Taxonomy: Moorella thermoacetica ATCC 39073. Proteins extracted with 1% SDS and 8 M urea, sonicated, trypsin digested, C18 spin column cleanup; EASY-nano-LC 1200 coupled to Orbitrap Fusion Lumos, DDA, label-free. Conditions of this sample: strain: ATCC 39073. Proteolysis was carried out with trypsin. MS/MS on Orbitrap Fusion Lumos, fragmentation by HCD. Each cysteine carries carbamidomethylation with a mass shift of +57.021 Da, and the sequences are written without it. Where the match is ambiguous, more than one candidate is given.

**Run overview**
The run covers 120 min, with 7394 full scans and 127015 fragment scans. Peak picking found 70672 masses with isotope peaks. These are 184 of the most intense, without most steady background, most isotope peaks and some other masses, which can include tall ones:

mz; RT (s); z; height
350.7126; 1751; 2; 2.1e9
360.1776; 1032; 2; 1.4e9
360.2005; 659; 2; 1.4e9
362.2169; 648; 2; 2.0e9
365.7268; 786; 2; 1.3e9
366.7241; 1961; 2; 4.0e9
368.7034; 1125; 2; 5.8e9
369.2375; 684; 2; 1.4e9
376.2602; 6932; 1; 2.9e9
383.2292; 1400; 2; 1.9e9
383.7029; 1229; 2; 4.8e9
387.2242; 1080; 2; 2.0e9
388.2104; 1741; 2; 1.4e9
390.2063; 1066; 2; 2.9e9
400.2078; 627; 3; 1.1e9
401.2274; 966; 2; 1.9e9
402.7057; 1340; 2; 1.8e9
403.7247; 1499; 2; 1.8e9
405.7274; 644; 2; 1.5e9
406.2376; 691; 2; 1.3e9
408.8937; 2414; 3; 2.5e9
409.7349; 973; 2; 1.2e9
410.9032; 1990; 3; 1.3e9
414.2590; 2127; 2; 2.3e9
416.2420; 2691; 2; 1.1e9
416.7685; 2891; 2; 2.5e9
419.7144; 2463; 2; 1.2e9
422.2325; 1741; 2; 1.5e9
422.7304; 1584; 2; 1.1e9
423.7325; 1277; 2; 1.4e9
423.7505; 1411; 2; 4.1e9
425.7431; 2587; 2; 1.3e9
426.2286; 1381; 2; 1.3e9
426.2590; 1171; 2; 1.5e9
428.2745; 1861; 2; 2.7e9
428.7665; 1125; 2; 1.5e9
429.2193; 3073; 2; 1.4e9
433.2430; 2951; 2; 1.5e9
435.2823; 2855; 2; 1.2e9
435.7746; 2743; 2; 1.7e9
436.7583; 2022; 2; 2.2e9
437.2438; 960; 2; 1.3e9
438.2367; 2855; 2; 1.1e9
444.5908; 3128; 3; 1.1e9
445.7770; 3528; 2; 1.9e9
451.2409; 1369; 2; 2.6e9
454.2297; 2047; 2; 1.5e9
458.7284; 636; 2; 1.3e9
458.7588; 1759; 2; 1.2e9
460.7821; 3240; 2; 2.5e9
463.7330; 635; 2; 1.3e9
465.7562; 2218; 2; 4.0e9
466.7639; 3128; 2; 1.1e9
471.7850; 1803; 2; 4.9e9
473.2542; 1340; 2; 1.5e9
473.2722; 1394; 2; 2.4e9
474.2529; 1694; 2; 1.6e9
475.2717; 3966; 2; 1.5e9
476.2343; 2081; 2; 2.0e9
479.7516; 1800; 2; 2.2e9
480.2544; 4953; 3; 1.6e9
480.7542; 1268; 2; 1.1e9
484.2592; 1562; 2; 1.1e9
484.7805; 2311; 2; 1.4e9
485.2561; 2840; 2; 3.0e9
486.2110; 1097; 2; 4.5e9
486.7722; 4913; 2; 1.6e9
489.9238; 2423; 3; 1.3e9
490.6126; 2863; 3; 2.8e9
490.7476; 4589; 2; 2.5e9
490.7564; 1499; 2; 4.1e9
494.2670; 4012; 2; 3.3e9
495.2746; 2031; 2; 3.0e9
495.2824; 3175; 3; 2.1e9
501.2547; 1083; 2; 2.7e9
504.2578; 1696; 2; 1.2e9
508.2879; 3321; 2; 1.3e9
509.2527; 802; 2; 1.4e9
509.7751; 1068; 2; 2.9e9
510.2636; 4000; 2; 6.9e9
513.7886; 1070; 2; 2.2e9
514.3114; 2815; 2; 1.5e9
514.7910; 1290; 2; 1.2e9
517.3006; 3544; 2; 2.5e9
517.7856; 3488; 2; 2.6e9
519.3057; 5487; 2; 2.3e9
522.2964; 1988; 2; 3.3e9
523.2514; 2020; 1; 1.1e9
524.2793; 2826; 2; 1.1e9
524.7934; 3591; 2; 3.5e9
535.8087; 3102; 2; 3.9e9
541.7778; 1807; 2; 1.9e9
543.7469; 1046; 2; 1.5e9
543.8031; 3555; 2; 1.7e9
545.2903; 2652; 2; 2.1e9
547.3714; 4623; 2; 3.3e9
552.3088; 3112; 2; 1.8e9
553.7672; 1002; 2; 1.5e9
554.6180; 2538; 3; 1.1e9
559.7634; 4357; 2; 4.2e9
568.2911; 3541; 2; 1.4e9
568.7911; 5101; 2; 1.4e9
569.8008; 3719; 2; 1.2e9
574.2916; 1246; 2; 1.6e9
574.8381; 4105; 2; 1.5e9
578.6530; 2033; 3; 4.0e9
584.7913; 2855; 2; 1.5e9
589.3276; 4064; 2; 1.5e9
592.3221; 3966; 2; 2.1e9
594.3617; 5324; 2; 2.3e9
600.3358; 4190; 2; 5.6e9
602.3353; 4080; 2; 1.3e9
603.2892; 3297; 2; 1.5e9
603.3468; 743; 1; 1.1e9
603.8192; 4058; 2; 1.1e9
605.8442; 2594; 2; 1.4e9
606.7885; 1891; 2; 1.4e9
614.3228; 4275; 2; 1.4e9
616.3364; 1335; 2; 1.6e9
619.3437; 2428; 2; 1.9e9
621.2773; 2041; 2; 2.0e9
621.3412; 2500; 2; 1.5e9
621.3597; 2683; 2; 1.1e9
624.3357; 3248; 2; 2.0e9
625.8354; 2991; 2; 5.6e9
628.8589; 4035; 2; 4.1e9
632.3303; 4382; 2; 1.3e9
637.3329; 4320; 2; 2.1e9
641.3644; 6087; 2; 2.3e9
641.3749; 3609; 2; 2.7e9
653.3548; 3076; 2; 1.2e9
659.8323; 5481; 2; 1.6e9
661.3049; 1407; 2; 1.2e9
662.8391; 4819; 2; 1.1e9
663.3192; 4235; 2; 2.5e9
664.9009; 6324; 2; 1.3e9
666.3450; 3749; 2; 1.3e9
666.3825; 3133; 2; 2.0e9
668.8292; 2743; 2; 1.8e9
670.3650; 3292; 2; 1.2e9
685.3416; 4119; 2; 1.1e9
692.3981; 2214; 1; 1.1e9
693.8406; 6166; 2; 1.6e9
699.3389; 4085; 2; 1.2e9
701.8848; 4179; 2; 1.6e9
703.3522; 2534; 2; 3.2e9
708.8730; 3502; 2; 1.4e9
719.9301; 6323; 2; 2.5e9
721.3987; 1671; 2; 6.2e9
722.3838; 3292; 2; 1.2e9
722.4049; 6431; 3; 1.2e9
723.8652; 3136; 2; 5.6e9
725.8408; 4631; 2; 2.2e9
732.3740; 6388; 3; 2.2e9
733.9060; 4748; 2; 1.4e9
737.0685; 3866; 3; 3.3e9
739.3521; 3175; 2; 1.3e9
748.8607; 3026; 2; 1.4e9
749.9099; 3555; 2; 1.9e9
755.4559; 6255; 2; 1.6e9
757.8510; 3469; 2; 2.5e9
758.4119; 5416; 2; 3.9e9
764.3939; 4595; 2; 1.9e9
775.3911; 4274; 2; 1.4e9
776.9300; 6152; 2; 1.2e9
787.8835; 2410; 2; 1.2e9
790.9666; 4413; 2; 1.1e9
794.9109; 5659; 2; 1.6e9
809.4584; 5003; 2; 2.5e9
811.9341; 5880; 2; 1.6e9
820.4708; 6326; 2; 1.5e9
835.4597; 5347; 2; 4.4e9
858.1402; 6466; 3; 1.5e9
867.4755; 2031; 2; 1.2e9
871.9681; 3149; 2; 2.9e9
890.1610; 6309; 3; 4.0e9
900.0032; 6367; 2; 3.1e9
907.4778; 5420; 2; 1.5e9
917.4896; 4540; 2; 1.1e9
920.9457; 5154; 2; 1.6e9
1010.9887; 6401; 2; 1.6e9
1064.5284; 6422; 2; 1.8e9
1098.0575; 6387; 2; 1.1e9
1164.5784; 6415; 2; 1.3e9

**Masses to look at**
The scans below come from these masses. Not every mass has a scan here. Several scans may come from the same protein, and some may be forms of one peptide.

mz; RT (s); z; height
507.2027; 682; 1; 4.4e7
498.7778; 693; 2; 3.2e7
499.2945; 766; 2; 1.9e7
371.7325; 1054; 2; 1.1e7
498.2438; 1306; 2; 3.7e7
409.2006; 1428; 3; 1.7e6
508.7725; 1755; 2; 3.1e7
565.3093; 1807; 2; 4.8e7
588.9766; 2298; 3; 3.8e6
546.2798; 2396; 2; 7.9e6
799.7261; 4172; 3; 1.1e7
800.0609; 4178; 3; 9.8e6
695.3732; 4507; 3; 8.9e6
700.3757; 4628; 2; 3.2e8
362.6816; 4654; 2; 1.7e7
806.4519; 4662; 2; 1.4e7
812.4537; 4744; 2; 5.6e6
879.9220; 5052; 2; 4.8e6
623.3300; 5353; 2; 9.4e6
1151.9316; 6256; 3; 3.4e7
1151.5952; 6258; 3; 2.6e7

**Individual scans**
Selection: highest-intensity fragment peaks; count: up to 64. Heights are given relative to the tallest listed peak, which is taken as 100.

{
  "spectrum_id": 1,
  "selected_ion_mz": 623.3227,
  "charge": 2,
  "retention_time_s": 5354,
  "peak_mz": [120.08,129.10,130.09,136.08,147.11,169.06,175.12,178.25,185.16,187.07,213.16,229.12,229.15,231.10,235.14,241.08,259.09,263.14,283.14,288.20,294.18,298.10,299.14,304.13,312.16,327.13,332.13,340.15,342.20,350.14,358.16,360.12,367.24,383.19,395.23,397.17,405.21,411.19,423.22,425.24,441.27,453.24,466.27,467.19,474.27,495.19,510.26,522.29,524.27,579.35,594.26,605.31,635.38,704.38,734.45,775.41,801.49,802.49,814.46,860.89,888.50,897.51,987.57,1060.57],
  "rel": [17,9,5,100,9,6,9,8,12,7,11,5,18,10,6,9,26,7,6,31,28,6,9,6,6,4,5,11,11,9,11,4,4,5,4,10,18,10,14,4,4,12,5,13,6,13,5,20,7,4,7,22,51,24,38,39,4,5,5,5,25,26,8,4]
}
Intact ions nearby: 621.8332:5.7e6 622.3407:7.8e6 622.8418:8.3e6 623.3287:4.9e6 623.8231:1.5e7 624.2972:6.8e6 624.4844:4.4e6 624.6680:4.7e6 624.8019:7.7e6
Peptide: EEVLAVMADLR
Confidence: 0.90
Source protein: Lipoyl synthase (lipA, Q2RHM6)
Peaks accounted for: 175.12 -> y1; 288.20 -> y2; 474.27 -> y4; 605.31 -> y5; 704.38 -> y6; 775.41 -> y7; 888.50 -> y8; 987.57 -> y9; 259.09 -> b2; 358.16 -> b3; 241.08 -> b2-H2O; 340.15 -> b3-H2O; 453.24 -> b4-H2O; 524.27 -> b5-H2O; 231.10 -> a2; 342.20 -> internal EVL

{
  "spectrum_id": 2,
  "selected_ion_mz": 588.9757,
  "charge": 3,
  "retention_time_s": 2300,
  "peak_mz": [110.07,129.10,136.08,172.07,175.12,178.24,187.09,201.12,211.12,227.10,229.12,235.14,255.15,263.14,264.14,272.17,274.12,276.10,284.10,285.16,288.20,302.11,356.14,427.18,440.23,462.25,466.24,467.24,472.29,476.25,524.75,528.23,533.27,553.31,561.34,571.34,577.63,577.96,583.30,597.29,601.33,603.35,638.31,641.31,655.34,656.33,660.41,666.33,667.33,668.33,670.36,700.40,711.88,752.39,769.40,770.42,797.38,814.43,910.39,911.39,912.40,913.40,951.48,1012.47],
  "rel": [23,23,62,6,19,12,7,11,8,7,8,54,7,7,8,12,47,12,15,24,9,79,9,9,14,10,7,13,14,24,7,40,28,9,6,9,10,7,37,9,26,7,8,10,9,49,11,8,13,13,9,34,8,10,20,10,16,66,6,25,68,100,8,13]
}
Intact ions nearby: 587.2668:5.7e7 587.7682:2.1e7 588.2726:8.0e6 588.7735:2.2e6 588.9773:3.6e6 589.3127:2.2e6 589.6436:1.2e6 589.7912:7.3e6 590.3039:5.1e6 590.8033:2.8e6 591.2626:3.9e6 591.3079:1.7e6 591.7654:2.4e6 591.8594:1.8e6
Peptide: ARPDIFNHNVETVPR
Confidence: 0.99
Source protein: Lipoyl synthase (lipA, Q2RHM6)
Peaks accounted for: 175.12 -> y1; 272.17 -> y2; 472.29 -> y4; 601.33 -> y5; 700.40 -> y6; 769.40 -> y13++; 440.23 -> b4; 553.31 -> b5; 814.43 -> b7; 951.48 -> b8; 476.25 -> b8++; 533.27 -> b9++; 255.15 -> y2-NH3; 211.12 -> b2-NH3; 467.24 -> b8-H2O++; 524.75 -> b9-NH3++; 638.31 -> b11-H2O++; 583.30 -> precursor-NH3+++; 110.07 -> immonium H

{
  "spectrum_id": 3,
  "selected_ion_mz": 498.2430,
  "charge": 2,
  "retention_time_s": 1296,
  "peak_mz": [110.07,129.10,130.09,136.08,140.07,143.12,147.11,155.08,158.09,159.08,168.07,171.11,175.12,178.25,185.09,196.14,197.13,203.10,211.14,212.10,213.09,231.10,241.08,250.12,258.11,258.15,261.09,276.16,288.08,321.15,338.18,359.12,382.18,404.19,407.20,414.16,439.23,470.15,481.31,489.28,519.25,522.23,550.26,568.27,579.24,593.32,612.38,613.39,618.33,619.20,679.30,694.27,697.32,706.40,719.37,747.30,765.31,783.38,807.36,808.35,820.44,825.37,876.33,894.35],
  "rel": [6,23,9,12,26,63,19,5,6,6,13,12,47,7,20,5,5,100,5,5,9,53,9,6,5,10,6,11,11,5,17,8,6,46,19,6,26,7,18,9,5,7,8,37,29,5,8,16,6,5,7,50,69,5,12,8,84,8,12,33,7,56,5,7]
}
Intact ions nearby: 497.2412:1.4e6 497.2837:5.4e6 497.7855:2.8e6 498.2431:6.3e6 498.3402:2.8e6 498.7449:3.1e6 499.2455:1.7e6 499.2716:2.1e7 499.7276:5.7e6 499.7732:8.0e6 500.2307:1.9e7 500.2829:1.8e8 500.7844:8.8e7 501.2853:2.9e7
Peptide: GLQEETYR
Confidence: 0.99
Source protein: G5 domain-containing protein (Moth_0051, Q2RME9)
Peaks accounted for: 175.12 -> y1; 338.18 -> y2; 439.23 -> y3; 568.27 -> y4; 697.32 -> y5; 825.37 -> y6; 171.11 -> b2; 158.09 -> y1-NH3; 321.15 -> y2-NH3; 550.26 -> y4-H2O; 679.30 -> y5-H2O; 807.36 -> y6-H2O; 808.35 -> y6-NH3; 404.19 -> y6-H2O++; 143.12 -> a2; 136.08 -> immonium Y

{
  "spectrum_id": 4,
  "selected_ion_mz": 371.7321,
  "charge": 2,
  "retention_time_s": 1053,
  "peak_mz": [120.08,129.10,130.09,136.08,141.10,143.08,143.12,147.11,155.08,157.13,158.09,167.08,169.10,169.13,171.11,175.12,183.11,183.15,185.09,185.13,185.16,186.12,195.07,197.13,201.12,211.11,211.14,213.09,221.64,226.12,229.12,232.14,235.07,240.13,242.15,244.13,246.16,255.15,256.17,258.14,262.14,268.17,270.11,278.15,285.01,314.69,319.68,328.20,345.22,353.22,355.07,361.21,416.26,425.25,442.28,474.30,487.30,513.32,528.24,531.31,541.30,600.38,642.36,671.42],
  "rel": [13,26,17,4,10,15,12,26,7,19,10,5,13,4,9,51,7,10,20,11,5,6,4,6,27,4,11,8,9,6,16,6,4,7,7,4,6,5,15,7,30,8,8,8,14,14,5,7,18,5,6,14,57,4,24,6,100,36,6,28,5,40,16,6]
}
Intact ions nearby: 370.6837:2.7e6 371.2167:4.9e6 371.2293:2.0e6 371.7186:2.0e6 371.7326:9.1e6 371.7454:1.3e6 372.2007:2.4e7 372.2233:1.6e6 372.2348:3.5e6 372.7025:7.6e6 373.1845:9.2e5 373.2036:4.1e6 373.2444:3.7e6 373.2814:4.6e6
Peptide: AALAAVAR
Confidence: 0.95
Source protein: Lipoyl synthase (lipA, Q2RHM6)
Peaks accounted for: 175.12 -> y1; 246.16 -> y2; 345.22 -> y3; 416.26 -> y4; 487.30 -> y5; 600.38 -> y6; 671.42 -> y7; 143.08 -> b2; 256.17 -> b3; 158.09 -> y1-NH3; 328.20 -> y3-NH3; 242.15 -> internal AAV
Looks chimeric with: DPGLVDK [z=2] - 147.11 -> y1; 213.09 -> b2; 262.14 -> y2; 270.11 -> b3; 361.21 -> y3; 474.30 -> y4; 531.31 -> y5

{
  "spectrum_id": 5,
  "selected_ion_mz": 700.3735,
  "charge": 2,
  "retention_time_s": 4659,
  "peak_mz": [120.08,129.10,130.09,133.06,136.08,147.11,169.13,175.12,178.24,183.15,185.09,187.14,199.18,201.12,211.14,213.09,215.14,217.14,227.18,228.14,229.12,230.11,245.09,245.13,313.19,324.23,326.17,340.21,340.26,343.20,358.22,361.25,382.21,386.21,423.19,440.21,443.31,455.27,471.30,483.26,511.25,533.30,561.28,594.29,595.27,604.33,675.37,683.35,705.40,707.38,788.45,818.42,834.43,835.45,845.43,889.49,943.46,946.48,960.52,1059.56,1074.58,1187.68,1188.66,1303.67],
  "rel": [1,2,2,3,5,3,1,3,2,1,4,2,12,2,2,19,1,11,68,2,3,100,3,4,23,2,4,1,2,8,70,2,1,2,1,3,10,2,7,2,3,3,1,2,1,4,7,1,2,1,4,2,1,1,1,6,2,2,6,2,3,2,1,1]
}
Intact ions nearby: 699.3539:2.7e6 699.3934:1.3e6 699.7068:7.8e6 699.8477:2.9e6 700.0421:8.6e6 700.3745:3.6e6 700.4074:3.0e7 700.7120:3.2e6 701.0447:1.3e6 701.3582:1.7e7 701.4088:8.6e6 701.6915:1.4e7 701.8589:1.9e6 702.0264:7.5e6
Peptide: PDLNATIAAGDTIK
Confidence: 0.99
Source protein: G5 domain-containing protein (Moth_0051, Q2RME9)
Peaks accounted for: 147.11 -> y1; 361.25 -> y3; 533.30 -> y5; 604.33 -> y6; 675.37 -> y7; 788.45 -> y8; 889.49 -> y9; 1074.58 -> y11; 213.09 -> b2; 326.17 -> b3; 440.21 -> b4; 511.25 -> b5; 129.10 -> y1-H2O; 130.09 -> y1-NH3; 423.19 -> b4-NH3; 594.29 -> b6-H2O; 595.27 -> b6-NH3; 185.09 -> a2; 483.26 -> a5

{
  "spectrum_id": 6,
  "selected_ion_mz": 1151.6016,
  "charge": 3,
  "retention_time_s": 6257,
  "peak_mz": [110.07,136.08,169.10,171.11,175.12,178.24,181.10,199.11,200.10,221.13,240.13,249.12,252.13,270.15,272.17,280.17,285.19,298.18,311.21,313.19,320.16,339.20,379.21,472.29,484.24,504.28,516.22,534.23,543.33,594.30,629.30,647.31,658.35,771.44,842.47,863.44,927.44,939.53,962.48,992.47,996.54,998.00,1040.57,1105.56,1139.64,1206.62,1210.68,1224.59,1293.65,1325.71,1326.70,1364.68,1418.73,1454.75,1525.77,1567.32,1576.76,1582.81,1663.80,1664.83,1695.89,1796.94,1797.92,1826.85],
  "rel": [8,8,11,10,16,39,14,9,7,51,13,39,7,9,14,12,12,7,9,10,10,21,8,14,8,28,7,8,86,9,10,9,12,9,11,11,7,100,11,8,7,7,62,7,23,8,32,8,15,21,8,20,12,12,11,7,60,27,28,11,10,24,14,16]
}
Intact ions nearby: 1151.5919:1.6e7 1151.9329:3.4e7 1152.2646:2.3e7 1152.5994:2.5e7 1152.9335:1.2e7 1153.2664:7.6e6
Peptide: TFAPTVGEFLSQQHITLGAEDAVTPALDAPVTR
Confidence: 0.99
Source protein: G5 domain-containing protein (Moth_0051, Q2RME9)
Peaks accounted for: 175.12 -> y1; 472.29 -> y4; 543.33 -> y5; 658.35 -> y6; 771.44 -> y7; 842.47 -> y8; 939.53 -> y9; 1040.57 -> y10; 1139.64 -> y11; 1210.68 -> y12; 1325.71 -> y13; 1454.75 -> y14; 1525.77 -> y15; 1582.81 -> y16; 1695.89 -> y17; 1796.94 -> y18; 1418.73 -> y27++; 1567.32 -> y30++; 249.12 -> b2; 320.16 -> b3; 221.13 -> a2; 169.10 -> internal AP; 171.11 -> internal LG; 181.10 -> internal PT-H2O; 199.11 -> internal PT; 252.13 -> internal APT-H2O; 270.15 -> internal APT; 280.17 -> internal PTV-H2O; 298.18 -> internal PTV; 379.21 -> internal QHI; 484.24 -> internal PTVGE; 110.07 -> immonium H

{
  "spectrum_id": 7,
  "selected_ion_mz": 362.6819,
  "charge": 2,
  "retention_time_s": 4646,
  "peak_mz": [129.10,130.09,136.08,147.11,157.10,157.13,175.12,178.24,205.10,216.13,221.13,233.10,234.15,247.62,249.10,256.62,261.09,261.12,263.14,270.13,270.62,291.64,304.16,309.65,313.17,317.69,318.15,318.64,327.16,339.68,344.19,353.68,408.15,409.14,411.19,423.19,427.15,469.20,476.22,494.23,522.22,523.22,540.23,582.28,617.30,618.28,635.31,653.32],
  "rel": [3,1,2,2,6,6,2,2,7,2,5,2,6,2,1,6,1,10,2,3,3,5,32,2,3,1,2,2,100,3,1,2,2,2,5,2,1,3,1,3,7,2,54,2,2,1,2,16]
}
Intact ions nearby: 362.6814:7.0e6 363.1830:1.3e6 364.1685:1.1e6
Peptide: no reliable match

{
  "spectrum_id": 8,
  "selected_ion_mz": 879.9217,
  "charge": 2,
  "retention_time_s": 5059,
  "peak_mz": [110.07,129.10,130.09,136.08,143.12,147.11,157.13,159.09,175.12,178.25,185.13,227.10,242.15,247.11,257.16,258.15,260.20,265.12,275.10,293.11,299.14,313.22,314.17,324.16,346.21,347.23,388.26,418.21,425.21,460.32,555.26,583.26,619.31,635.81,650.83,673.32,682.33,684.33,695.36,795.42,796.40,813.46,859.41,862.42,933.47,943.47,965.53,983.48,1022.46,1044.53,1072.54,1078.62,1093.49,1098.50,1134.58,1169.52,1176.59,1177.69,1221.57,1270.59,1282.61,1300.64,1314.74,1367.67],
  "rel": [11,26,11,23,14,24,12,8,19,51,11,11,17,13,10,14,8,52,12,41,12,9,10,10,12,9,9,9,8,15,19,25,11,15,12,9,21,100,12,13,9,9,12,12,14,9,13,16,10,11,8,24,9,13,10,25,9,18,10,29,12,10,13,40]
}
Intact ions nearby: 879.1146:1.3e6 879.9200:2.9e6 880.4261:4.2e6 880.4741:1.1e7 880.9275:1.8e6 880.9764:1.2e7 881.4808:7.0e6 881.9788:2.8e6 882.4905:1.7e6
Peptide: EYVPPETFTWYAQK
Confidence: 0.99
Source protein: Lipoyl synthase (lipA, Q2RHM6)
Peaks accounted for: 147.11 -> y1; 346.21 -> y3; 695.36 -> y5; 796.40 -> y6; 943.47 -> y7; 1044.53 -> y8; 1270.59 -> y10; 635.81 -> y10++; 1367.67 -> y11; 684.33 -> y11++; 293.11 -> b2; 129.10 -> y1-H2O; 130.09 -> y1-NH3; 257.16 -> y2-H2O; 258.15 -> y2-NH3; 275.10 -> b2-H2O; 265.12 -> a2; 324.16 -> internal PPE; 673.32 -> internal PPETFT; 136.08 -> immonium Y; 159.09 -> immonium W

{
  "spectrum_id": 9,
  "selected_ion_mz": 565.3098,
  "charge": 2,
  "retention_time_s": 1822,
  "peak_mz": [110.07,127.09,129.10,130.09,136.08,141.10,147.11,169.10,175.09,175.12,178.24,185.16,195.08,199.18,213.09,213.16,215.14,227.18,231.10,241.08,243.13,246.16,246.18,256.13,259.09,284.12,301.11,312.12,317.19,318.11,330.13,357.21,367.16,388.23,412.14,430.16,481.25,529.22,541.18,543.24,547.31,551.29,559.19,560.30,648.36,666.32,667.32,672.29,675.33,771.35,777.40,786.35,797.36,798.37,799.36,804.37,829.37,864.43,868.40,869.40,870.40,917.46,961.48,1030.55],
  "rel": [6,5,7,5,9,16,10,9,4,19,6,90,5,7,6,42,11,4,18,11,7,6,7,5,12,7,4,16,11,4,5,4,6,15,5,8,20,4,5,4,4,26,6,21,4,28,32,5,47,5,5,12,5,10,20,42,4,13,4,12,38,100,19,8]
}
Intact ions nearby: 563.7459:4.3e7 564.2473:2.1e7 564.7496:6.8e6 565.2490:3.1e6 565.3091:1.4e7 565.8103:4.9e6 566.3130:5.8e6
Peptide: VILEDGQEVK
Confidence: 0.99
Source protein: G5 domain-containing protein (Moth_0051, Q2RME9)
Peaks accounted for: 147.11 -> y1; 246.18 -> y2; 560.30 -> y5; 675.33 -> y6; 804.37 -> y7; 917.46 -> y8; 1030.55 -> y9; 213.16 -> b2; 129.10 -> y1-H2O; 130.09 -> y1-NH3; 357.21 -> y3-H2O; 185.16 -> a2; 199.18 -> internal IL-CO; 215.14 -> internal LE-CO; 227.18 -> internal IL; 243.13 -> internal LE; 301.11 -> internal DGQ; 430.16 -> internal EDGQ
Looks chimeric with: EEAMDYAAAR [z=2] - 175.12 -> y1; 259.09 -> b2; 317.19 -> y3; 330.13 -> b3; 388.23 -> y4; 551.29 -> y5; 666.32 -> y6; 797.36 -> y7; 868.40 -> y8

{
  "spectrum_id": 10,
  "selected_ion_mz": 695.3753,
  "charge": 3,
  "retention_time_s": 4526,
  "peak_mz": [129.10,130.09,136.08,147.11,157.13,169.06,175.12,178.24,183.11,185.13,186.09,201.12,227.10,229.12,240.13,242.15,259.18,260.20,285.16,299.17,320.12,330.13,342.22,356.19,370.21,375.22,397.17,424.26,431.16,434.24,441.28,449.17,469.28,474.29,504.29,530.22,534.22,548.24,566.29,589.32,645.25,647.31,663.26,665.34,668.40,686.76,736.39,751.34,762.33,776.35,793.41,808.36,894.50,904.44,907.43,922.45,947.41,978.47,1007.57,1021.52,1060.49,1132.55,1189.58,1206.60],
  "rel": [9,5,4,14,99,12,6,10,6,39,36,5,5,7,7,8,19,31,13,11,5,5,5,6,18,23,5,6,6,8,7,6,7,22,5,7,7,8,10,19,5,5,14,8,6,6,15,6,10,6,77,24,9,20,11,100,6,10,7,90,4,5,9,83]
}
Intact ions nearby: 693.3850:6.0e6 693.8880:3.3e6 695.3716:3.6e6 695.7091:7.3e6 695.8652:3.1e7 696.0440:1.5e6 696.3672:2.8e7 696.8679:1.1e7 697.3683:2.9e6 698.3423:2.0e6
Peptide: TLKEPVPEIVAVGAMDTASR
Confidence: 0.90
Source protein: G5 domain-containing protein (Moth_0051, Q2RME9)
Peaks accounted for: 175.12 -> y1; 434.24 -> y4; 751.34 -> y7; 808.36 -> y8; 907.43 -> y9; 978.47 -> y10; 668.40 -> b6; 894.50 -> b8; 1007.57 -> b9; 504.29 -> b9++
Looks chimeric with: AIGQVEGFDVDIK [z=2] - 147.11 -> y1; 185.13 -> b2; 242.15 -> b3; 260.20 -> y2; 370.21 -> b4; 375.22 -> y3; 469.28 -> b5; 474.29 -> y4; 589.32 -> y5; 736.39 -> y6; 793.41 -> y7; 922.45 -> y8; 1021.52 -> y9; 1206.60 -> y11

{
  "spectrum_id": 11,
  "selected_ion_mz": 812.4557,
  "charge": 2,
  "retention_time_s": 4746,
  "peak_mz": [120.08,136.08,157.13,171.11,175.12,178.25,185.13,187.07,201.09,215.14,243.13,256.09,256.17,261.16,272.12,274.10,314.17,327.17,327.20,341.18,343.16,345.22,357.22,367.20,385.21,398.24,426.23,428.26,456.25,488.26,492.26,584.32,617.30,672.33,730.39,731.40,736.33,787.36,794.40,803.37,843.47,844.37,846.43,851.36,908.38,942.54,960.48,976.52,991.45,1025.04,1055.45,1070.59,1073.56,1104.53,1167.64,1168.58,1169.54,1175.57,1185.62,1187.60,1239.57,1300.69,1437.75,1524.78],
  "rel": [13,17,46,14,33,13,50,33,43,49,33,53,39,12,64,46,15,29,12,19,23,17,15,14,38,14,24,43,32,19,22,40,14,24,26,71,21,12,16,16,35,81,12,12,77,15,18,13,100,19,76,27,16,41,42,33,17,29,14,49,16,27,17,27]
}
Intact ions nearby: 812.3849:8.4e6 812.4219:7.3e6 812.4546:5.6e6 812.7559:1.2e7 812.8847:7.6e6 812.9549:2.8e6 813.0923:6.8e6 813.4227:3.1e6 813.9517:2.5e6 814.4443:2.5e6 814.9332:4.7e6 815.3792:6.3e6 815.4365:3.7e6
Peptide: EILTPPDTVANVLNK
Confidence: 0.90
Source protein: G5 domain-containing protein (Moth_0051, Q2RME9)
Peaks accounted for: 261.16 -> y2; 1070.59 -> y10; 1167.64 -> y11; 584.32 -> y11++; 243.13 -> b2; 215.14 -> a2
Looks chimeric with: ADSLPTGAVVSHINLNDGTVEGLR [z=3] - 175.12 -> y1; 187.07 -> b2; 274.10 -> b3; 345.22 -> y3; 731.40 -> y7; 846.43 -> y8; 960.48 -> y9; 1073.56 -> y10; 1187.60 -> y11; 1300.69 -> y12; 1437.75 -> y13; 1524.78 -> y14

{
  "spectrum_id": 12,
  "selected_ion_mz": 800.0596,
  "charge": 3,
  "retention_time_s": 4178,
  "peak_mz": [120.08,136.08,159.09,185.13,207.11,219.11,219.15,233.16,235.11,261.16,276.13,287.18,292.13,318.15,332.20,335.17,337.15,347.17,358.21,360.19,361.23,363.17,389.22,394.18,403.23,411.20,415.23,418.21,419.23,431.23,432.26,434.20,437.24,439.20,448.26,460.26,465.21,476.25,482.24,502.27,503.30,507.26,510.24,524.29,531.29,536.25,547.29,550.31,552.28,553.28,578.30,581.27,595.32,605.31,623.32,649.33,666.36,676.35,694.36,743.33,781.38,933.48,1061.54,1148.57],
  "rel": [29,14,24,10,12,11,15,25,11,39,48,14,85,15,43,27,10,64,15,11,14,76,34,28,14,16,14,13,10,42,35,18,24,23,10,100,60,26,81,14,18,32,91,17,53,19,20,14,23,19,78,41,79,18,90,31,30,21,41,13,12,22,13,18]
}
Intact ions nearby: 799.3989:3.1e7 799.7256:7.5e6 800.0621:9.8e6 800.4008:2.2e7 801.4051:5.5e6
Peptide: VFWATATAYTHSGAPTATGAYPR at M+1
Confidence: 0.75
Source protein: G5 domain-containing protein (Moth_0051, Q2RME9), if the peptide is right
Peaks accounted for: 933.48 -> y9; 1061.54 -> y11; 1148.57 -> y12; 605.31 -> b5; 676.35 -> b6; 781.38 -> b15++; 418.21 -> y3-NH3; 219.15 -> a2; 120.08 -> immonium F; 136.08 -> immonium Y; 159.09 -> immonium W

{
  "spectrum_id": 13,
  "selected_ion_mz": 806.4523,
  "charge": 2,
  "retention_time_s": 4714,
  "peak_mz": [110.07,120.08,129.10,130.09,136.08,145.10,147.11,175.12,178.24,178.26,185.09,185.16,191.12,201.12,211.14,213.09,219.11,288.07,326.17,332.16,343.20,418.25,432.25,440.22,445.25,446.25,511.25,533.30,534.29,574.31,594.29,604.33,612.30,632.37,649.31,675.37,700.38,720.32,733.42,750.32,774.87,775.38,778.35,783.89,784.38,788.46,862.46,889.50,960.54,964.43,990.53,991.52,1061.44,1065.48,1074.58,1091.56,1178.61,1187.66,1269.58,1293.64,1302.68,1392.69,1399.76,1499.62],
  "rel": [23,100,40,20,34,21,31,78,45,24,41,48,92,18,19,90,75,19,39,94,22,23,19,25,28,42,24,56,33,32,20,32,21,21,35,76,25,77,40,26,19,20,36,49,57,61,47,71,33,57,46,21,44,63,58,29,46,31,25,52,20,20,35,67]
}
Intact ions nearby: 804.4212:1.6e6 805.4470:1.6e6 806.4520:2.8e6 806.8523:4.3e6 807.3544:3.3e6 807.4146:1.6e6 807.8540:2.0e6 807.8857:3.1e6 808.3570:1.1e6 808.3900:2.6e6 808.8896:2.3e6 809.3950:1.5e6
Relative to scan 5, this peptide measures about 212.16 Da heavier. The peaks in common include that scan's y1, y5, y6, y7, y8, y9 and y11.
Peptide: VIPDLNATIAAGDTIK
Confidence: 0.99
Source protein: G5 domain-containing protein (Moth_0051, Q2RME9)
Peaks accounted for: 147.11 -> y1; 533.30 -> y5; 604.33 -> y6; 675.37 -> y7; 788.46 -> y8; 889.50 -> y9; 445.25 -> y9++; 960.54 -> y10; 1074.58 -> y11; 1187.66 -> y12; 1302.68 -> y13; 1399.76 -> y14; 700.38 -> y14++; 129.10 -> y1-H2O; 130.09 -> y1-NH3; 185.16 -> a2; 440.22 -> internal PDLN; 511.25 -> internal PDLNA; 612.30 -> internal PDLNAT

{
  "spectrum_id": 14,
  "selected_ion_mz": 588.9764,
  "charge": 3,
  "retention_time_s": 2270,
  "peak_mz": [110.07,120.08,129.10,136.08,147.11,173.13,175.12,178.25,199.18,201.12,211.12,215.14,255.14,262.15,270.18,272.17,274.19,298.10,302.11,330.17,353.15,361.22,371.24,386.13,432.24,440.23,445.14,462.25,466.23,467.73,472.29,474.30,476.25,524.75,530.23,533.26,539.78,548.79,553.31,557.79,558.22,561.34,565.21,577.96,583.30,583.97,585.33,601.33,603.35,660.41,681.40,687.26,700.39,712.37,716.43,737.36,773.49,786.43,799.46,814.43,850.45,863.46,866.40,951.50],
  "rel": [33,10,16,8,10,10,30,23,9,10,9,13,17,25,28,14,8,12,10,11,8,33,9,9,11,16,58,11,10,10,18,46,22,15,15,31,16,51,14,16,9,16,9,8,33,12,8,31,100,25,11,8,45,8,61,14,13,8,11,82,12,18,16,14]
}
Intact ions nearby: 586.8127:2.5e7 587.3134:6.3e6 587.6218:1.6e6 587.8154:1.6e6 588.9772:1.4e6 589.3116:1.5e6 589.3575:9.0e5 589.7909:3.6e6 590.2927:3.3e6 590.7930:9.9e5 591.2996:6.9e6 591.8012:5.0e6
Same precursor as scan 2. Shared peaks include scan 2's b7, b8++, b9++, y1, y2, y4, y5 and y6.
Peptide: ARPDIFNHNVETVPR
Confidence: 0.99
Source protein: Lipoyl synthase (lipA, Q2RHM6)
Peaks accounted for: 175.12 -> y1; 272.17 -> y2; 371.24 -> y3; 472.29 -> y4; 601.33 -> y5; 700.39 -> y6; 951.50 -> y8; 440.23 -> b4; 553.31 -> b5; 814.43 -> b7; 476.25 -> b8++; 533.26 -> b9++; 255.14 -> y2-NH3; 211.12 -> b2-NH3; 467.73 -> b8-NH3++; 524.75 -> b9-NH3++; 786.43 -> a7; 583.30 -> precursor-NH3+++; 330.17 -> internal VET; 110.07 -> immonium H; 120.08 -> immonium F
Looks chimeric with: EGEM[Oxidation]IEIVSR [z=2] - 262.15 -> y2; 361.22 -> y3; 474.30 -> y4; 603.35 -> y5; 716.43 -> y6; 863.46 -> y7

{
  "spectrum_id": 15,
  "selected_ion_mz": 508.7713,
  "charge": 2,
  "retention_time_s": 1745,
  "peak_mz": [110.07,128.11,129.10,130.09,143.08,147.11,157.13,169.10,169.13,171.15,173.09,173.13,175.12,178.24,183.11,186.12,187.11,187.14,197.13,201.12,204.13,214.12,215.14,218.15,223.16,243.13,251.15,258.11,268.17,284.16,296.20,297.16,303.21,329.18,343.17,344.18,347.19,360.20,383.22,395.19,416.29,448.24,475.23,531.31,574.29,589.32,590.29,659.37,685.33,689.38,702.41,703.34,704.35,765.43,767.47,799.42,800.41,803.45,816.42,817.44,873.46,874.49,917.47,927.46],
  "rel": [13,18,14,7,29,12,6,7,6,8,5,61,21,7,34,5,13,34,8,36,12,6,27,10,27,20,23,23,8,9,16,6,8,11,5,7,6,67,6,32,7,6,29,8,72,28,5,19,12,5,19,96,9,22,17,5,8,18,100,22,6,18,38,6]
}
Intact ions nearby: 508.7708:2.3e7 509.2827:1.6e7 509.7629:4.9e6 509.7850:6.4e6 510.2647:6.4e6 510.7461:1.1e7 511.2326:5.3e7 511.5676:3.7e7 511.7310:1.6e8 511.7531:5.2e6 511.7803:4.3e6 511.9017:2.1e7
Peptide: VTLEVDGQR
Confidence: 0.99
Source protein: G5 domain-containing protein (Moth_0051, Q2RME9)
Peaks accounted for: 175.12 -> y1; 360.20 -> y3; 475.23 -> y4; 574.29 -> y5; 703.34 -> y6; 816.42 -> y7; 917.47 -> y8; 201.12 -> b2; 343.17 -> y3-NH3; 685.33 -> y6-H2O; 183.11 -> b2-H2O; 296.20 -> b3-H2O; 173.13 -> a2; 187.14 -> internal TL-CO; 197.13 -> internal TL-H2O; 215.14 -> internal TL; 243.13 -> internal LE; 344.18 -> internal TLE
Looks chimeric with: AADVGADLVGK [z=2] - 143.08 -> b2; 147.11 -> y1; 204.13 -> y2; 258.11 -> b3; 303.21 -> y3; 416.29 -> y4; 531.31 -> y5; 659.37 -> y7; 873.46 -> y9

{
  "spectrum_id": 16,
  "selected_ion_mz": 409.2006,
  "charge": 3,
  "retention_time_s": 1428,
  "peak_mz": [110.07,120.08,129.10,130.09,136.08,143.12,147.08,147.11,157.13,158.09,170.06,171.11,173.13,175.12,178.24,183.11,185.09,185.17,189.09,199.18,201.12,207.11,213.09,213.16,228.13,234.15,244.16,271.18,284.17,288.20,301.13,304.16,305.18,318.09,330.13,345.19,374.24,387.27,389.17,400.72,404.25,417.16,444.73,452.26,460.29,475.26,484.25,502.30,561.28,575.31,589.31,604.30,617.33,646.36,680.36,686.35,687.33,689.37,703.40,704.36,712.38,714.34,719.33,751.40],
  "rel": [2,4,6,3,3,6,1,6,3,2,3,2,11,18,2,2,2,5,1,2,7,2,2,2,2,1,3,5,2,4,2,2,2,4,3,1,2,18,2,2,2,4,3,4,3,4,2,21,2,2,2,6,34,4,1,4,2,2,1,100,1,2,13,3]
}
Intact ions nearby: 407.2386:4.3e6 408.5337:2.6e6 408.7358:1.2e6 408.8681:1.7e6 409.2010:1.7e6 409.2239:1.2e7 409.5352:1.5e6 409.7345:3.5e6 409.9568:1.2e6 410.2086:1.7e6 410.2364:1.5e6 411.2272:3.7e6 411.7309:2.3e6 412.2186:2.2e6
Peptide: SSYHAAEFSVK
Confidence: 0.90
Source protein: Lipoyl synthase (lipA, Q2RHM6)
Peaks accounted for: 147.11 -> y1; 680.36 -> y6; 751.40 -> y7; 444.73 -> y8++; 129.10 -> y1-H2O; 130.09 -> y1-NH3; 147.08 -> a2; 110.07 -> immonium H; 120.08 -> immonium F; 136.08 -> immonium Y
Looks chimeric with: ISDDVIR [z=2] - 175.12 -> y1; 201.12 -> b2; 288.20 -> y2; 387.27 -> y3; 502.30 -> y4; 617.33 -> y5; 704.36 -> y6

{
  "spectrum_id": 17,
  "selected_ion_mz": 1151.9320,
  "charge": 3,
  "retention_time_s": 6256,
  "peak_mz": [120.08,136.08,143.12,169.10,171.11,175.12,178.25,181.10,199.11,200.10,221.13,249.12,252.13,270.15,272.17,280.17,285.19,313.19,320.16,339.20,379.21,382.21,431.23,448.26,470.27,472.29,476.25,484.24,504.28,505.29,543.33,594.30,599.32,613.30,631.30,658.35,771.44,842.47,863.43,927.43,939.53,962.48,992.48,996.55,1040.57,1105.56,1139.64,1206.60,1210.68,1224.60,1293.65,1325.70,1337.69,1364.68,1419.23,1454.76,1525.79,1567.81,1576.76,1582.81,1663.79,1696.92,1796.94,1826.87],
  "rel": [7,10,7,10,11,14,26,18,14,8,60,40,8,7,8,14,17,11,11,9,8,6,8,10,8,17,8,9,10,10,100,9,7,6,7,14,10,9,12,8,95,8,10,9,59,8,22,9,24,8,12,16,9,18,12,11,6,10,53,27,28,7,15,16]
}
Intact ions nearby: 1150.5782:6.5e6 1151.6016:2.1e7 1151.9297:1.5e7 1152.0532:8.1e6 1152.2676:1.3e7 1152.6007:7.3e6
Peptide: TFAPTVGEFLSQQHITLGAEDAVTPALDAPVTR at M+1
Confidence: 0.60
Other possibilities: TFAPTVGEFLSQQ[Deamidated]HITLGAEDAVTPALDAPVTR (0.20); TFAPTVGEFLSQ[Deamidated]QHITLGAEDAVTPALDAPVTR (0.20)
A deamidated peptide is hard to tell from a heavier isotope of the unmodified one.
Source protein: G5 domain-containing protein (Moth_0051, Q2RME9)
Peaks accounted for (top candidate): 175.12 -> y1; 472.29 -> y4; 543.33 -> y5; 658.35 -> y6; 771.44 -> y7; 842.47 -> y8; 939.53 -> y9; 470.27 -> y9++; 1040.57 -> y10; 1139.64 -> y11; 1210.68 -> y12; 1325.70 -> y13; 1454.76 -> y14; 1525.79 -> y15; 1582.81 -> y16; 1796.94 -> y18; 249.12 -> b2; 320.16 -> b3; 599.32 -> b6-H2O; 221.13 -> a2; 143.12 -> internal LG-CO; 169.10 -> internal AP; 171.11 -> internal LG; 181.10 -> internal PT-H2O; 199.11 -> internal PT; 252.13 -> internal APT-H2O; 270.15 -> internal APT; 379.21 -> internal QHI; 476.25 -> internal FLSQ; 484.24 -> internal PTVGE; 120.08 -> immonium F

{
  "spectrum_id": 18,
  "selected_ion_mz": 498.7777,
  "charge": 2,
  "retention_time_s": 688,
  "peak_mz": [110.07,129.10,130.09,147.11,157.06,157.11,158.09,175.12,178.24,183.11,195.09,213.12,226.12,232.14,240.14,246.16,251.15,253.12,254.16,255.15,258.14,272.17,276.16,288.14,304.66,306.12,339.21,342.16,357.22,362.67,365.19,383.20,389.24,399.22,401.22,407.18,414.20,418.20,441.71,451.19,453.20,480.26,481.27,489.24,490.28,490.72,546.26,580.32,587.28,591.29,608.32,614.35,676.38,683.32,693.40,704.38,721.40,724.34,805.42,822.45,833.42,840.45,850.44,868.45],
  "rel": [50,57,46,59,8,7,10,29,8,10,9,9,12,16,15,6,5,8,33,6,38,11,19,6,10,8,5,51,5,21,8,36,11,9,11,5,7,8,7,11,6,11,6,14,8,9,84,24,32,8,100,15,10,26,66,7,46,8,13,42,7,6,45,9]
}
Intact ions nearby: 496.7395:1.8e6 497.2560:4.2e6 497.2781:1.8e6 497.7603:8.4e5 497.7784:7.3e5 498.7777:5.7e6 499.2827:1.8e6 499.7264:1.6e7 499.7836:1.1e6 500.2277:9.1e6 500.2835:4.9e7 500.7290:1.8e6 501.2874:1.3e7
Peptide: RPEPQLEK
Confidence: 0.99
Source protein: G5 domain-containing protein (Moth_0051, Q2RME9)
Peaks accounted for: 147.11 -> y1; 276.16 -> y2; 389.24 -> y3; 614.35 -> y5; 840.45 -> y7; 254.16 -> b2; 383.20 -> b3; 608.32 -> b5; 304.66 -> b5++; 721.40 -> b6; 850.44 -> b7; 129.10 -> y1-H2O; 130.09 -> y1-NH3; 258.14 -> y2-H2O; 365.19 -> b3-H2O; 591.29 -> b5-NH3; 704.38 -> b6-NH3; 833.42 -> b7-NH3; 580.32 -> a5; 693.40 -> a6; 822.45 -> a7; 226.12 -> internal PQ; 339.21 -> internal PQL
Looks chimeric with: EWHGAGEGR [z=2] - 175.12 -> y1; 232.14 -> y2; 418.20 -> y4; 489.24 -> y5; 546.26 -> y6; 683.32 -> y7

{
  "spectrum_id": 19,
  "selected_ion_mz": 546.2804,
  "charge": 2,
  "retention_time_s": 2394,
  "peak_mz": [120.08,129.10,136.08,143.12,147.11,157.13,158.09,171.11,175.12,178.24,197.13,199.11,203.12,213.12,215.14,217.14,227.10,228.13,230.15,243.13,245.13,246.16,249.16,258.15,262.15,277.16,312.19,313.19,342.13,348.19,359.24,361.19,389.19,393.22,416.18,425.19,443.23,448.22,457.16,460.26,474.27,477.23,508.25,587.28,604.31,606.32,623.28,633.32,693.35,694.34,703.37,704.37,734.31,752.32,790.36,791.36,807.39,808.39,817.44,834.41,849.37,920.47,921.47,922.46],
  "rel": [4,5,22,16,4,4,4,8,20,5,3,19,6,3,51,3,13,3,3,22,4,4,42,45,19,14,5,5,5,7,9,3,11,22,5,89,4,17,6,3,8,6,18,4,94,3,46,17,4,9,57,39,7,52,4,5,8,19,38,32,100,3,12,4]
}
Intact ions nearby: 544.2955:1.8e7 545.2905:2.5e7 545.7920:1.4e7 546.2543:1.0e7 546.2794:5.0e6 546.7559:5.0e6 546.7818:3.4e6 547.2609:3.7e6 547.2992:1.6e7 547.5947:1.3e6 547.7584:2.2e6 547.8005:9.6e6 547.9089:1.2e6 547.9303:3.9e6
Peptide: SGLMVGVGESR
Confidence: 0.99
Source protein: Lipoyl synthase (lipA, Q2RHM6)
Peaks accounted for: 175.12 -> y1; 262.15 -> y2; 448.22 -> y4; 604.31 -> y6; 703.37 -> y7; 834.41 -> y8; 258.15 -> b3; 389.19 -> b4; 158.09 -> y1-NH3; 587.28 -> y6-NH3; 230.15 -> a3; 361.19 -> a4; 313.19 -> internal VGVG
Looks chimeric with: LEPEDDFAR [z=2] - 243.13 -> b2; 246.16 -> y2; 393.22 -> y3; 508.25 -> y4; 623.28 -> y5; 752.32 -> y6; 849.37 -> y7

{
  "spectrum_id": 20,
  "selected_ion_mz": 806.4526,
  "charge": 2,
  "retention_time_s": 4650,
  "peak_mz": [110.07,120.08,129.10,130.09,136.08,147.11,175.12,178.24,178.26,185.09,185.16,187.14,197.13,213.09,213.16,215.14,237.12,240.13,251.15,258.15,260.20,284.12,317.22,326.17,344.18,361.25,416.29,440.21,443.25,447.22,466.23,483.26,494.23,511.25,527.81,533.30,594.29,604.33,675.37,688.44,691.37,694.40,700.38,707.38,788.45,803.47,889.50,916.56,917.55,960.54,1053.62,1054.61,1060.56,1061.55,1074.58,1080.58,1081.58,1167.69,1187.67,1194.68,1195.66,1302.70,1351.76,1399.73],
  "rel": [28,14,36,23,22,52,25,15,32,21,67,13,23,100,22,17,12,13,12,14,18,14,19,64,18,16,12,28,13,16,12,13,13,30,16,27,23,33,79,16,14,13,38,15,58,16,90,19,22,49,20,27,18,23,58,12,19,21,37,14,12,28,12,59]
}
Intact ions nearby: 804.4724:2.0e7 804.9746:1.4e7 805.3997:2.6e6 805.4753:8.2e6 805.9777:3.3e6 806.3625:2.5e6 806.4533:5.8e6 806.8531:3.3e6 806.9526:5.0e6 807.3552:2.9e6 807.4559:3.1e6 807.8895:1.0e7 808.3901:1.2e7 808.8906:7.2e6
Same precursor as scan 13. Recurring here: scan 13's y7, y8, y9, y10, y11, y12, y13 and y14++.
Peptide: VIPDLNATIAAGDTIK
Confidence: 0.99
Source protein: G5 domain-containing protein (Moth_0051, Q2RME9)
Peaks accounted for: 147.11 -> y1; 260.20 -> y2; 361.25 -> y3; 533.30 -> y5; 604.33 -> y6; 675.37 -> y7; 788.45 -> y8; 889.50 -> y9; 960.54 -> y10; 1074.58 -> y11; 1187.67 -> y12; 1302.70 -> y13; 700.38 -> y14++; 213.16 -> b2; 129.10 -> y1-H2O; 130.09 -> y1-NH3; 691.37 -> y14-H2O++; 185.16 -> a2; 185.09 -> internal PD-CO; 187.14 -> internal TI-CO; 197.13 -> internal TI-H2O; 213.09 -> internal PD; 215.14 -> internal TI; 326.17 -> internal IPD; 440.21 -> internal PDLN; 511.25 -> internal PDLNA

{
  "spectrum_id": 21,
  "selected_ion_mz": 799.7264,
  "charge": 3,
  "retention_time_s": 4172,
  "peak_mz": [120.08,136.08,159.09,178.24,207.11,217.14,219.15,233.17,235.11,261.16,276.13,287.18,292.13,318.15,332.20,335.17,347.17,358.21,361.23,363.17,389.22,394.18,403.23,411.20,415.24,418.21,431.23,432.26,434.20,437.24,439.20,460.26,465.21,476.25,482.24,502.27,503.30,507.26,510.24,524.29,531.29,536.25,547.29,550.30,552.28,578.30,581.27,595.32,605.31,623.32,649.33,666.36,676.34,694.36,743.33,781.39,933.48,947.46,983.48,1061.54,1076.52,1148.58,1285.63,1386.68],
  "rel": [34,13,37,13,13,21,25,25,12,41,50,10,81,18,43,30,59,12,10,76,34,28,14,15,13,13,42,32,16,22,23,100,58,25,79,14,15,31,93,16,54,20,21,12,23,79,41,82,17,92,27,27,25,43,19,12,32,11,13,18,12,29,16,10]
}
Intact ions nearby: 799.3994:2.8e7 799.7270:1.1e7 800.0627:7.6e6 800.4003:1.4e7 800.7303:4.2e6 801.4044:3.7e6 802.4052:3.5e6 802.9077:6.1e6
Peptide: VFWATATAYTHSGAPTATGAYPR
Confidence: 0.90
Source protein: G5 domain-containing protein (Moth_0051, Q2RME9)
Peaks accounted for: 933.48 -> y9; 1061.54 -> y11; 1148.58 -> y12; 1285.63 -> y13; 1386.68 -> y14; 947.46 -> y19++; 605.31 -> b5; 676.34 -> b6; 418.21 -> y3-NH3; 219.15 -> a2; 120.08 -> immonium F; 136.08 -> immonium Y; 159.09 -> immonium W

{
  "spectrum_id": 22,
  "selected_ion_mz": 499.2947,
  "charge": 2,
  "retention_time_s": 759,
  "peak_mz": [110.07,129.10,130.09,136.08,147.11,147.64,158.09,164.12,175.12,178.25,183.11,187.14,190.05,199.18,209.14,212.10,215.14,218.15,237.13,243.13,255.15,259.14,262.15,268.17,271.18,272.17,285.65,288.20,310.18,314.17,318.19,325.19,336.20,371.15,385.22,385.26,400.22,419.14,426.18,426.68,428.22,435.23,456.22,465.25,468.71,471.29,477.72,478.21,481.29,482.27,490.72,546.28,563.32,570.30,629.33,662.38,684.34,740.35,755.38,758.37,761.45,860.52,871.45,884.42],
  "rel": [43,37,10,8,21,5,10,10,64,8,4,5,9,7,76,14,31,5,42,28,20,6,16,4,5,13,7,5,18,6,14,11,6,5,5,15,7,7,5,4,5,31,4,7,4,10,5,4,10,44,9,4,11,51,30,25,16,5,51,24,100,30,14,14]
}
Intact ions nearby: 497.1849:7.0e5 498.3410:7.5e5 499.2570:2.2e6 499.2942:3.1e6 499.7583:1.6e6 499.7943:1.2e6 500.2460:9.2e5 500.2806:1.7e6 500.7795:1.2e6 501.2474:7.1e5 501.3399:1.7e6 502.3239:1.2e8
Peptide: HVVVTSVTR
Confidence: 0.99
Source protein: Lipoyl synthase (lipA, Q2RHM6)
Peaks accounted for: 175.12 -> y1; 563.32 -> y5; 662.38 -> y6; 761.45 -> y7; 860.52 -> y8; 237.13 -> b2; 336.20 -> b3; 158.09 -> y1-NH3; 259.14 -> y2-NH3; 318.19 -> b3-H2O; 209.14 -> a2; 110.07 -> immonium H
Looks chimeric with: IEANPSNPR [z=2] - 243.13 -> b2; 272.17 -> y2; 314.17 -> b3; 428.22 -> b4; 570.30 -> y5; 684.34 -> y6; 755.38 -> y7; 884.42 -> y8

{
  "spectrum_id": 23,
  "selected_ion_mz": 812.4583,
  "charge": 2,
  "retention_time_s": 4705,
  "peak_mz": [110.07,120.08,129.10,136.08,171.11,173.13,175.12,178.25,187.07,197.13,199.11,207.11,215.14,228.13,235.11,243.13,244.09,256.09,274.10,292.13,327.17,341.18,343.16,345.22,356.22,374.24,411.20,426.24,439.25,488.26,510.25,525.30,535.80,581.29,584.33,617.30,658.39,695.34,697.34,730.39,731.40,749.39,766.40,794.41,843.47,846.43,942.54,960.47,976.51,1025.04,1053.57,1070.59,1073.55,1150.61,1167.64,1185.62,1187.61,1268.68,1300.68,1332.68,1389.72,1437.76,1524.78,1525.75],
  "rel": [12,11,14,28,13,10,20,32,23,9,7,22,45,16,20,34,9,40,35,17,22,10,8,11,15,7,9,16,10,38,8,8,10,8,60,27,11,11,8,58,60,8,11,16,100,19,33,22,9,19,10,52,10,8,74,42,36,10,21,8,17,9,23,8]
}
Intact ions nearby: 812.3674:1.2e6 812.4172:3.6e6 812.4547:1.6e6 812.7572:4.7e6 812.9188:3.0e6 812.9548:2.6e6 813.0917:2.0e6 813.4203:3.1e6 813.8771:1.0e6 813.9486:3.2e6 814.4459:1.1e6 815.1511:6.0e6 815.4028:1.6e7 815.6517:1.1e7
Same precursor as scan 11. Recurring here: that scan's b2, y10, y11 and y11++.
Peptide: EILTPPDTVANVLNK
Confidence: 0.90
Source protein: G5 domain-containing protein (Moth_0051, Q2RME9)
Peaks accounted for: 374.24 -> y3; 658.39 -> y6; 1070.59 -> y10; 535.80 -> y10++; 1167.64 -> y11; 584.33 -> y11++; 1268.68 -> y12; 243.13 -> b2; 356.22 -> b3; 766.40 -> b7; 129.10 -> y1-H2O; 1053.57 -> y10-NH3; 1150.61 -> y11-NH3; 439.25 -> b4-H2O; 215.14 -> a2; 510.25 -> internal PPDTV; 581.29 -> internal PPDTVA
Looks chimeric with: ADSLPTGAVVSHINLNDGTVEGLR [z=3] - 175.12 -> y1; 187.07 -> b2; 274.10 -> b3; 345.22 -> y3; 731.40 -> y7; 846.43 -> y8; 960.47 -> y9; 1187.61 -> y11; 1300.68 -> y12; 1524.78 -> y14

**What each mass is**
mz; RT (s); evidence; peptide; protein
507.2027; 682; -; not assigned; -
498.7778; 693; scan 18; RPEPQLEK; G5 domain-containing protein (Q2RME9)
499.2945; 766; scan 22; HVVVTSVTR; lipA
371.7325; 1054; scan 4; AALAAVAR; lipA
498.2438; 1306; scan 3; GLQEETYR; G5 domain-containing protein (Q2RME9)
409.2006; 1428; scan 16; SSYHAAEFSVK; lipA
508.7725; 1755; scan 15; VTLEVDGQR; G5 domain-containing protein (Q2RME9)
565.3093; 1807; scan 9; VILEDGQEVK; G5 domain-containing protein (Q2RME9)
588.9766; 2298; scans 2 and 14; ARPDIFNHNVETVPR; lipA
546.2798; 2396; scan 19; SGLMVGVGESR; lipA
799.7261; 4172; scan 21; VFWATATAYTHSGAPTATGAYPR; G5 domain-containing protein (Q2RME9)
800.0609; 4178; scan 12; VFWATATAYTHSGAPTATGAYPR at M+1 (uncertain); G5 domain-containing protein (Q2RME9), if the peptide is right
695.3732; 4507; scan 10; TLKEPVPEIVAVGAMDTASR; G5 domain-containing protein (Q2RME9)
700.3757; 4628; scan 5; PDLNATIAAGDTIK; G5 domain-containing protein (Q2RME9)
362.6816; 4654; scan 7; not assigned; -
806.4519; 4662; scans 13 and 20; VIPDLNATIAAGDTIK; G5 domain-containing protein (Q2RME9)
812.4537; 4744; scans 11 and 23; EILTPPDTVANVLNK; G5 domain-containing protein (Q2RME9)
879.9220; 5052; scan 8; EYVPPETFTWYAQK; lipA
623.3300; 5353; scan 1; EEVLAVMADLR; lipA
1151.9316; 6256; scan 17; TFAPTVGEFLSQQHITLGAEDAVTPALDAPVTR at M+1 (uncertain); G5 domain-containing protein (Q2RME9)
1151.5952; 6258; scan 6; TFAPTVGEFLSQQHITLGAEDAVTPALDAPVTR; G5 domain-containing protein (Q2RME9)

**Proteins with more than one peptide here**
- Scans 1, 2, 4, 8, 14, 16, 19 and 22: 7 peptides of Lipoyl synthase (lipA, Q2RHM6). These scans cover residues 105-113, 152-174, 206-227, 251-264 and 281-291 of its 296 residues.
- Scans 3, 5, 6, 9, 10, 11, 13, 15, 17, 18, 20, 21 and 23: 10 peptides of G5 domain-containing protein (Moth_0051, Q2RME9). These scans cover residues 8-16, 21-53, 75-89, 100-115, 137-144, 156-173, 181-200 and 210-232 of its 295 residues. Scan 12 may belong here too.